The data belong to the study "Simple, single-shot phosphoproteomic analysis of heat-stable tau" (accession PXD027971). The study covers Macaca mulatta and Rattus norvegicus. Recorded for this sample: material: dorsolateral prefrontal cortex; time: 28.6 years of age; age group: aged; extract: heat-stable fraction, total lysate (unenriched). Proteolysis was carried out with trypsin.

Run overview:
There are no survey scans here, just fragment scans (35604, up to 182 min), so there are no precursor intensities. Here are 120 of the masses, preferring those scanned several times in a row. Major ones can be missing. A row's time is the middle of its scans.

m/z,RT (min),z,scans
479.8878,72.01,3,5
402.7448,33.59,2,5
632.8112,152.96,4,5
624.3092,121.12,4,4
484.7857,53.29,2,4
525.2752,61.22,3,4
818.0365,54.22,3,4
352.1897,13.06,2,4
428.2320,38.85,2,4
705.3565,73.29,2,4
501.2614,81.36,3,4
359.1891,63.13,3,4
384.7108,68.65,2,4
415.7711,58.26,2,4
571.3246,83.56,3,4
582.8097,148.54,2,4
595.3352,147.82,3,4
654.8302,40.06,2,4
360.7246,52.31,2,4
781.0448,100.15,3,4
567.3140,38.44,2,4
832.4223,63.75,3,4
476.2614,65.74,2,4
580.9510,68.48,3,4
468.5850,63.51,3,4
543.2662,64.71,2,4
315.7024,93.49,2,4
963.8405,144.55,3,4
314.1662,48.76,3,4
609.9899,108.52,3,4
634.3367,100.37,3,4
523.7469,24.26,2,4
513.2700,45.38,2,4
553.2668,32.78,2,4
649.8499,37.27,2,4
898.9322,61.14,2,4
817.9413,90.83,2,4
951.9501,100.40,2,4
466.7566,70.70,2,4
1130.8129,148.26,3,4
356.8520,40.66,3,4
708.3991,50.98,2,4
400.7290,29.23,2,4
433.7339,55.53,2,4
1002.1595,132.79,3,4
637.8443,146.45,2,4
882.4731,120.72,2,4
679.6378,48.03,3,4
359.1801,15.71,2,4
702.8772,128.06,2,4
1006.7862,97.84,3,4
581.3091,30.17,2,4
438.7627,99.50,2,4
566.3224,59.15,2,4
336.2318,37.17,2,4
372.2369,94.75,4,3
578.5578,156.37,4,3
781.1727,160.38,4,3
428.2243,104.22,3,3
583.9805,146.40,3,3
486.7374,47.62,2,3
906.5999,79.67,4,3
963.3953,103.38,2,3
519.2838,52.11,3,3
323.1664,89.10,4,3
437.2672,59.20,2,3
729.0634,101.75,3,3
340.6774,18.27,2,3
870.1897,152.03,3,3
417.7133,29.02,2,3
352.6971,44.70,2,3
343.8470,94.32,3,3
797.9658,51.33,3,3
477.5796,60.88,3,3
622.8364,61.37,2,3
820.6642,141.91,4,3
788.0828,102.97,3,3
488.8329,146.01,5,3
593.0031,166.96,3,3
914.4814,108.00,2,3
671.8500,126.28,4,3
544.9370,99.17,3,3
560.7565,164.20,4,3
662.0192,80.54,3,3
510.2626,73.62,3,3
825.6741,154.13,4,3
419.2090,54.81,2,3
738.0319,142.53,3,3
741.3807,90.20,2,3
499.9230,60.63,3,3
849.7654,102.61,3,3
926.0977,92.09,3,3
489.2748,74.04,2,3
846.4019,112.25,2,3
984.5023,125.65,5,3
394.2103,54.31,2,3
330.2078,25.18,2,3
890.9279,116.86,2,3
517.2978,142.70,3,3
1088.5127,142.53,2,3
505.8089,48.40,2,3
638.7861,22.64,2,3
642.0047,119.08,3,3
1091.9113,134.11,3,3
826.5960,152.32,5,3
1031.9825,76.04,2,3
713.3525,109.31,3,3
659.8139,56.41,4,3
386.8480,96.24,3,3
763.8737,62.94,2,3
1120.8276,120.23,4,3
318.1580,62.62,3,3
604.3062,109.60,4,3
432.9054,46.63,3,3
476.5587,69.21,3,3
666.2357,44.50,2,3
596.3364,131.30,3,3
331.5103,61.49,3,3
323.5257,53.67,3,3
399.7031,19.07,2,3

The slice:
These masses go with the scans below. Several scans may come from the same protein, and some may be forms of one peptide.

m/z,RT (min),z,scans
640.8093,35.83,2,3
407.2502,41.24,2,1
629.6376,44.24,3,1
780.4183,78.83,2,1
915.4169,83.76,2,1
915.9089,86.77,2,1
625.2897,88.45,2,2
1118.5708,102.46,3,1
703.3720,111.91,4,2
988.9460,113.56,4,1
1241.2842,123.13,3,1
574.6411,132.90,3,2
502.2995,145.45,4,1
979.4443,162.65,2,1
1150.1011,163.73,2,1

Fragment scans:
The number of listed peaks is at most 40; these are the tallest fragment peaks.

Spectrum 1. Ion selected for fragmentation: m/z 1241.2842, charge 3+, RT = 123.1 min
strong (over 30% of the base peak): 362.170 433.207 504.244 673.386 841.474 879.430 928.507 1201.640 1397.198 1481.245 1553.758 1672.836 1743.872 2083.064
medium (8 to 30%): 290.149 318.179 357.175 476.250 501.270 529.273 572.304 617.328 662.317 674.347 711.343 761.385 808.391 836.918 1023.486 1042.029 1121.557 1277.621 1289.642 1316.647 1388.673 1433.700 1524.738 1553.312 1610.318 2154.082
Shortlist:
1. DVFAALGSPAPAAGASGQAPELAPSTADSSVSPAPAKTEK - 90%
Source protein: Neural cell adhesion molecule 1 (NCAM1, A0A1D5R867)
Ion assignments: 290.15 int FAA, 318.18 int VFA, 357.18 int APST, 362.17 b3+, 433.21 b4+, 476.25 a5+, 504.24 b5+, 617.33 b6+, 673.39 y6+, 674.35 b7+, 761.39 b8+, 836.92 y17++, 841.47 y8+, 928.51 y9+, 1042.03 y21++, 1201.64 y12+, 1277.62 y27++, 1388.67 y30-NH3++, 1397.20 y30++, 1481.25 y32++, 1672.84 y17+, 1743.87 y18+, 2083.06 y21+, 2154.08 y22+

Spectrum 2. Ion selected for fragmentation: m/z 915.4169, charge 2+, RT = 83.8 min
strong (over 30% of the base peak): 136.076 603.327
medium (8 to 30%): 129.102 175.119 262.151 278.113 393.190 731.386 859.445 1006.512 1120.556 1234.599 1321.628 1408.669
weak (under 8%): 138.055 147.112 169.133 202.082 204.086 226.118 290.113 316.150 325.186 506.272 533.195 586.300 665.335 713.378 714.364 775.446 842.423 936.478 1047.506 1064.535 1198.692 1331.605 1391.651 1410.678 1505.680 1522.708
Shortlist:
1. GSYNSSNNFQQPLMSR - 99%
Source protein: G protein-coupled receptor 158 (GPR158, F7H1N3)
Ion assignments: 136.08 imm. Y, 175.12 y1+, 202.08 int NS, 226.12 int QP, 262.15 y2+, 278.11 int YN, 290.11 b3-H2O+, 393.19 y3+, 506.27 y4+, 586.30 y5-NH3+, 603.33 y5+, 713.38 y6-H2O+, 714.36 y6-NH3+, 731.39 y6+, 842.42 y7-NH3+, 859.45 y7+, 1006.51 y8+, 1120.56 y9+, 1234.60 y10+, 1321.63 y11+, 1408.67 y12+, 1505.68 y13-NH3+, 1522.71 y13+

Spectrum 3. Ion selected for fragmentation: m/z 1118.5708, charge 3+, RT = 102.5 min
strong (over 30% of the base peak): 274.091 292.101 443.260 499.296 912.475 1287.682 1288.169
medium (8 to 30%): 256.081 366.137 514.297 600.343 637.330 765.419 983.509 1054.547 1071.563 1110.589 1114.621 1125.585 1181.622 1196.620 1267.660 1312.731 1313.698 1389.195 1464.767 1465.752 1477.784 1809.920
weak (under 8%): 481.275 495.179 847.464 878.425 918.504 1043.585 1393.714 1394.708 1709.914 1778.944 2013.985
Shortlist:
1. APPASKPTPAPVPTPTGAAS[Phospho]PLAAAAAPATEAPQAK - 85%
2. none of these - 15%
Source protein: Neural cell adhesion molecule 1 (NCAM1, A0A1D5R867)
Ion assignments: 443.26 y4+, 481.28 int PPASK, 514.30 y5+, 847.46 b9+, 912.48 y9+, 918.50 b10+, 983.51 y10+, 1054.55 y11+, 1071.56 y24-H3PO4++, 1114.62 b12+, 1125.59 y12+, 1196.62 y13+, 1267.66 y14+, 1312.73 b14+, 1465.75 y31++, 1477.78 y16+, 1709.91 b19+, 1778.94 b20-H3PO4+

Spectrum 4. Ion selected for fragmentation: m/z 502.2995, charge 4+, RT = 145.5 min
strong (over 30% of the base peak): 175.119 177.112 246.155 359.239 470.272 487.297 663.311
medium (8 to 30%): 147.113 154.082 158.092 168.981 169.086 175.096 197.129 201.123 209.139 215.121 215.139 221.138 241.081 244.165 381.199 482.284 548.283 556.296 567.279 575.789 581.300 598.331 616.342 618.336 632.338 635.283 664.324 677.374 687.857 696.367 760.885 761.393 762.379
Shortlist: not identified

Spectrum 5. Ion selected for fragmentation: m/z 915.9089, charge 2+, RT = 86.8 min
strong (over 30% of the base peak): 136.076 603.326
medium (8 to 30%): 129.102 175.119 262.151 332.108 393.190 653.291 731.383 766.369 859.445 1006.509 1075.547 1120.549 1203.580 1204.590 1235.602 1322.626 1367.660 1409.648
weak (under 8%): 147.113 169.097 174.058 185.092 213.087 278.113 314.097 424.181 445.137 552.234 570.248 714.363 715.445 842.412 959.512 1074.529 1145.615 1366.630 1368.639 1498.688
Relative to scan 2, the neutral mass is about 0.98 Da heavier. Recurring here: scan 2's y1+, y2+, y3+, y5+, y6+, y7+, y8+ and y9+. Moved by the same mass: that scan's y10+ to 1235.60, y11+ to 1322.63, y12+ to 1409.65.
Shortlist:
1. GSYNSSN[Deamidated]NFQQPLMSR - 95%
Source protein: G protein-coupled receptor 158 (GPR158, F7H1N3)
Ion assignments: 136.08 imm. Y, 175.12 y1+, 262.15 y2+, 278.11 int YN, 393.19 y3+, 603.33 y5+, 653.29 y11-NH3++, 714.36 y6-NH3+, 731.38 y6+, 842.41 y7-NH3+, 859.45 y7+, 1006.51 y8+, 1120.55 y9+, 1235.60 y10+, 1322.63 y11+, 1409.65 y12+

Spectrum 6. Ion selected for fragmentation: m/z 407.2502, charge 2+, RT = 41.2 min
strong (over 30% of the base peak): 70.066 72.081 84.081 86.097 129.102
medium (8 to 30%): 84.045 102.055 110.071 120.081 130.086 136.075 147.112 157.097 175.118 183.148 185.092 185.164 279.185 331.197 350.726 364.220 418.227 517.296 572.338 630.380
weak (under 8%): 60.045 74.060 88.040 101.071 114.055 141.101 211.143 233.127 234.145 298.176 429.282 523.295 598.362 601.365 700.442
Shortlist:
1. KSPTRPK - 60%
2. none of these - 40%
Source protein: YY1 associated factor 2 (YAF2, F7G033), if the peptide is right
Ion assignments: 60.05 imm. S, 70.07 imm. P, 74.06 imm. T, 84.08 imm. K-NH3, 129.10 y1-H2O+, 130.09 y1-NH3+, 147.11 y1+, 598.36 y5+
Further peaks fit a co-eluting peptide: SPLVSPSK (2+, m/z 407.74): 185.09 b2+, 234.15 y2+, 298.18 b3+, 331.20 y3+, 418.23 y4+, 517.30 y5+, 630.38 y6+

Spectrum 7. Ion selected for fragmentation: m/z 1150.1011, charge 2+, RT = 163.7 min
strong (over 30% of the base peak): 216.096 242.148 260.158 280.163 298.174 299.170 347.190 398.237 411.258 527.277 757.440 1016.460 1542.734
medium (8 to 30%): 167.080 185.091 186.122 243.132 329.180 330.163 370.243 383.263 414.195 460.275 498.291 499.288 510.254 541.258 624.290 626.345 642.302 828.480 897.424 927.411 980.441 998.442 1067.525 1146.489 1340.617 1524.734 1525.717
Shortlist:
1. ALNVEPDGTGLTCSLAPSIISQL - 90%
Source protein: Peroxiredoxin-5 (PRDX5, A0A1D5QKF7)
Ion assignments: 167.08 int PS-H2O, 185.09 int PS, 216.10 int SQ, 242.15 y2-H2O+, 243.13 y2-NH3+, 260.16 y2+, 280.16 int PSI-H2O, 298.17 int PSI, 299.17 b3+, 329.18 y3-H2O+, 330.16 y3-NH3+, 347.19 y3+, 370.24 a4+, 398.24 b4+, 411.26 int PSII, 460.28 y4+, 498.29 int PSIIS, 510.25 b5-NH3+, 527.28 b5+, 541.26 int PDGTGL, 626.35 int PSIISQ, 757.44 y7+, 828.48 y8+, 897.42 b9+, 1067.53 b11+, 1524.73 b16-H2O+, 1525.72 b16-NH3+, 1542.73 b16+

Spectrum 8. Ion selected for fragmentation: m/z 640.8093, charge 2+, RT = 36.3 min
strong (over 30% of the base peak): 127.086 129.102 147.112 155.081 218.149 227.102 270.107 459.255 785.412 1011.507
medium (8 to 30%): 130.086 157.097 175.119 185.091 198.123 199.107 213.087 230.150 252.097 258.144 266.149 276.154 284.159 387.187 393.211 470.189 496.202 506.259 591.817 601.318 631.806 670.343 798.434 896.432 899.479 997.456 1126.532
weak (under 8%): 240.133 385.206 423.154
Shortlist:
1. GPDPEPTQPGASK - 90%
Source protein: Neural cell adhesion molecule 1 (NCAM1, A0A1D5R867)
Ion assignments: 127.09 a2+, 129.10 y1-H2O+, 130.09 y1-NH3+, 147.11 y1+, 155.08 b2+, 185.09 int PD-CO, 199.11 int PT, 213.09 int PD, 227.10 int PE, 252.10 b3-H2O+, 270.11 b3+, 393.21 y8++, 459.26 y5+, 496.20 b5+, 506.26 y10++, 631.81 precursor-H2O++, 670.34 y7-H2O+, 785.41 y8+, 1011.51 y10+, 1126.53 y11+

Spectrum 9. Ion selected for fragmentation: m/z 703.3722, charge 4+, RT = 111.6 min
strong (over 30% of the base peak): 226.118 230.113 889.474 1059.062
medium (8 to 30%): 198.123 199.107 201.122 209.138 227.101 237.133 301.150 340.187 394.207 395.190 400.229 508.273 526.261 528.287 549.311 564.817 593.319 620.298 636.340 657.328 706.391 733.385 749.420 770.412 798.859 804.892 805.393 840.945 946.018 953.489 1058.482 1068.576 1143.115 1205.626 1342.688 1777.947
Shortlist:
1. SAAAPQPAPELPPLQHHGQLLEQPQR - 99%
Source protein: IQ motif and SEC7 domain-containing protein 3 (IQSEC3, F7HP69)
Ion assignments: 198.12 int PQ-CO, 199.11 int PE-CO, 226.12 int PQ, 227.10 int PE, 230.11 b3+, 301.15 b4+, 340.19 int PEL, 394.21 int APQP, 395.19 int PAPE, 400.23 y3+, 508.27 int PAPEL, 526.26 b6+, 528.29 y4+, 593.32 y15+++, 620.30 int PQPAPE, 657.33 y5+, 770.41 y6+, 840.95 y14++, 889.47 y15++, 946.02 y16++, 1059.06 y18++, 1068.58 y9+, 1143.12 y20++, 1205.63 y10+, 1342.69 y11+, 1777.95 y15+

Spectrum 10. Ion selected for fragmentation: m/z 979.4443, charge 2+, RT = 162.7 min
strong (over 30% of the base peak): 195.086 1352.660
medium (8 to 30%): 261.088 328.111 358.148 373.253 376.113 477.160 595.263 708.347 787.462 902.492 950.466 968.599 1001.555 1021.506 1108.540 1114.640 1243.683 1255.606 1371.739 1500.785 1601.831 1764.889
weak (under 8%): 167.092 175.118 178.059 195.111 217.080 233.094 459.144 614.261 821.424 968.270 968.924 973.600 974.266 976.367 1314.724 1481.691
Shortlist:
1. MEDTEPFSAELLSAMMR - 90%
Source protein: Guanine nucleotide-binding protein G(o) subunit alpha (Gnao1, P59215, Rattus norvegicus)
Ion assignments: 175.12 y1+, 217.08 int DT, 233.09 a2+, 261.09 b2+, 376.11 b3+, 459.14 b4-H2O+, 477.16 b4+, 595.26 y5+, 708.35 y6+, 821.42 y7+, 950.47 y8+, 1021.51 y9+, 1108.54 y10+, 1255.61 y11+, 1352.66 y12+, 1481.69 y13+
Further peaks fit a co-eluting peptide: GHYTEGAELVDSVLDVVR (2+, m/z 980.00): 195.09 b2+, 358.15 b3+, 373.25 y3+, 787.46 y7+, 1001.56 y9+, 1114.64 y10+, 1243.68 y11+, 1371.74 y13+, 1500.79 y14+, 1601.83 y15+, 1764.89 y16+

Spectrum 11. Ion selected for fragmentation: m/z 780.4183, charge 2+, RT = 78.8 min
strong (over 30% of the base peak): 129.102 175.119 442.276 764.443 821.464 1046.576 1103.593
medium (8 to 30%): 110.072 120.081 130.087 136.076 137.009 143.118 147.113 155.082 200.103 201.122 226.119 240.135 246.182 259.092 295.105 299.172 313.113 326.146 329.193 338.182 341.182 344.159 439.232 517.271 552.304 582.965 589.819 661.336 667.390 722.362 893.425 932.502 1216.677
Shortlist:
1. GSAGALGPQGPPGAPGIR - 90%
Source protein: Collagen type IX alpha 3 chain (COL9A3, A0A5F7ZM57)
Ion assignments: 155.08 int GP, 175.12 y1+, 200.10 int AGA, 226.12 int PQ, 299.17 int GALG, 326.15 b5-H2O+, 344.16 b5+, 439.23 b6-H2O+, 442.28 y4+, 552.30 y12++, 667.39 y7+, 764.44 y8+, 821.46 y9+, 932.50 y10-NH3+, 1046.58 y11+, 1103.59 y12+, 1216.68 y13+

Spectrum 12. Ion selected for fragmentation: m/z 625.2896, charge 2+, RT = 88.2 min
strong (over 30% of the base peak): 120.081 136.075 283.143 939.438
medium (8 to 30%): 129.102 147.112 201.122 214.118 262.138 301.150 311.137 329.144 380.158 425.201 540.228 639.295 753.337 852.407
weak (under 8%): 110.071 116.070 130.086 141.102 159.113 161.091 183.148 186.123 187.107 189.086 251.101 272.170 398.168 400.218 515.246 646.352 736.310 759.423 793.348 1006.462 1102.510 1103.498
Shortlist:
1. FYSVNVDYDK - 99%
Source protein: Cytochrome c oxidase subunit NDUFA4 (NDUFA4, Q3YAJ5)
Ion assignments: 120.08 imm. F, 129.10 y1-H2O+, 130.09 y1-NH3+, 136.08 imm. Y, 147.11 y1+, 159.11 int SV-CO, 186.12 int VN-CO, 187.11 int SV, 214.12 int VN, 251.10 int YS, 262.14 y2+, 283.14 a2+, 301.15 int SVN, 311.14 b2+, 329.14 int NVD, 380.16 b3-H2O+, 398.17 b3+, 400.22 int SVNV, 425.20 y3+, 540.23 y4+, 639.30 y5+, 736.31 y6-NH3+, 753.34 y6+, 852.41 y7+, 939.44 y8+, 1102.51 y9+

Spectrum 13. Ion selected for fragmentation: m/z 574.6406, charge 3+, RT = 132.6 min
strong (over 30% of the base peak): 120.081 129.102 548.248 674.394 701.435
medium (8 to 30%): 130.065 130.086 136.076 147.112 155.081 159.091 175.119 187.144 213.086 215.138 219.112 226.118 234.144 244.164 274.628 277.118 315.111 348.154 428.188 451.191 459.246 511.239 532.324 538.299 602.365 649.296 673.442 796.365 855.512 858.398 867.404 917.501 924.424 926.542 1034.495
Shortlist:
1. KGVLFGVPGAFTPGC[Carbamidomethyl]SK - 99%
Source protein: Peroxiredoxin-5 (PRDX5, A0A1D5QKF7)
Ion assignments: 120.08 imm. F, 129.10 y1-H2O+, 130.09 y1-NH3+, 147.11 y1+, 155.08 int PG, 219.11 int AF, 226.12 int PGA, 234.14 y2+, 274.63 y5++, 315.11 int PGC[Carbamidomethyl], 451.19 y4+, 511.24 y10++, 548.25 y5+, 602.37 b6+, 649.30 y6+, 673.44 a7+, 701.44 b7+, 796.37 y7+, 855.51 b9+, 867.40 y8+, 924.42 y9+, 926.54 b10+

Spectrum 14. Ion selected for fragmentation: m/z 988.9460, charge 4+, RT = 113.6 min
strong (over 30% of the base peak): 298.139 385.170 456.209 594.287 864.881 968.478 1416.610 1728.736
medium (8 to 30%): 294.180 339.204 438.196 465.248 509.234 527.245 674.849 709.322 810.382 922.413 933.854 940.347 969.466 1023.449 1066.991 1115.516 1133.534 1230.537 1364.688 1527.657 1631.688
Shortlist:
1. SPAEAATALAS[Phospho]PKSEAASVSTTNPSQGEDFKMDEGNFK isolated at M+2 - 45%
2. SPAEAATALASPKSEAAS[Phospho]VSTTNPSQGEDFKMDEGNFK isolated at M+2 - 15%
3. SPAEAATALASPKSEAASVS[Phospho]TTNPSQGEDFKMDEGNFK isolated at M+2 - 10%
4. SPAEAATALASPKS[Phospho]EAASVSTTNPSQGEDFKMDEGNFK isolated at M+2 - 10%
5. none of these - 20%
The site of the modification is ambiguous.
Source protein: Neural cell adhesion molecule 1 (NCAM1, A0A1D5R867), if the peptide is right
Ion assignments (top candidate): 294.18 y2+, 298.14 int PAE, 385.17 b4+, 438.20 b5-H2O+, 456.21 b5+, 465.25 y4+, 509.23 b6-H2O+, 527.25 b6+, 594.29 y5+, 709.32 y6+, 864.88 y15++, 1023.45 y28+++, 1115.52 y9+, 1230.54 y10+, 1416.61 y12+, 1527.66 y13-NH3+, 1631.69 y14+, 1728.74 y15+

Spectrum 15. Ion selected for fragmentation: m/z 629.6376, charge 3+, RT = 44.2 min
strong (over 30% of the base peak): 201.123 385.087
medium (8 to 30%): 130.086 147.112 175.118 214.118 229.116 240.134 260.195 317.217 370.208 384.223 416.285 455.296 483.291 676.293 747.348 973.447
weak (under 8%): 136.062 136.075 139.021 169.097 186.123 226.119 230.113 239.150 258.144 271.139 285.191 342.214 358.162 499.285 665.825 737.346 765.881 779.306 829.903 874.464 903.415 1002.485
Shortlist:
1. DIEAQTQKPEPSESAEK - 90%
Source protein: Phostensin (PPP1R18, Q5TM66)
Ion assignments: 130.09 y1-NH3+, 147.11 y1+, 201.12 a2+, 229.12 b2+, 258.14 y2-H2O+, 358.16 b3+, 665.83 y12++, 747.35 y7+, 829.90 y15++, 973.45 y9+

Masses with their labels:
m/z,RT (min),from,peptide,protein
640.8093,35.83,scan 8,GPDPEPTQPGASK,NCAM1
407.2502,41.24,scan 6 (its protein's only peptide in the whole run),KSPTRPK (uncertain),"YAF2, if the peptide is right (rests on one peptide)"
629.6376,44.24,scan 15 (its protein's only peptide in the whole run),DIEAQTQKPEPSESAEK,PPP1R18 (rests on one peptide)
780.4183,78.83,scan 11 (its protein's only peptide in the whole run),GSAGALGPQGPPGAPGIR,COL9A3 (rests on one peptide)
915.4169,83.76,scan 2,GSYNSSNNFQQPLMSR,GPR158
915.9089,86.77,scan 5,GSYNSSN[Deamidated]NFQQPLMSR,GPR158
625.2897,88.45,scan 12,FYSVNVDYDK,NDUFA4
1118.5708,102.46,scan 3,APPASKPTPAPVPTPTGAAS[Phospho]PLAAAAAPATEAPQAK,NCAM1
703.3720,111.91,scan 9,SAAAPQPAPELPPLQHHGQLLEQPQR,IQSEC3
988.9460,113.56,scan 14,SPAEAATALAS[Phospho]PKSEAASVSTTNPSQGEDFKMDEGNFK isolated at M+2 (only a guess),"NCAM1, if the peptide is right"
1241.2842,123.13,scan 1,DVFAALGSPAPAAGASGQAPELAPSTADSSVSPAPAKTEK,NCAM1
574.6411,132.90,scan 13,KGVLFGVPGAFTPGC[Carbamidomethyl]SK,PRDX5
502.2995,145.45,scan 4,unknown,-
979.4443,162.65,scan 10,MEDTEPFSAELLSAMMR,Gnao1
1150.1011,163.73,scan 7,ALNVEPDGTGLTCSLAPSIISQL,PRDX5

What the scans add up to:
- Scans 1, 3 and 8: 3 peptides of Neural cell adhesion molecule 1 (NCAM1, A0A1D5R867). These scans cover residues 940-975, 983-995 and 1042-1081 of its 1119 residues. Scan 14 may belong here too.
- Scans 7 and 13: 2 peptides of Peroxiredoxin-5 (PRDX5, A0A1D5QKF7). These scans cover residues 144-160 and 250-272 of its 272 residues.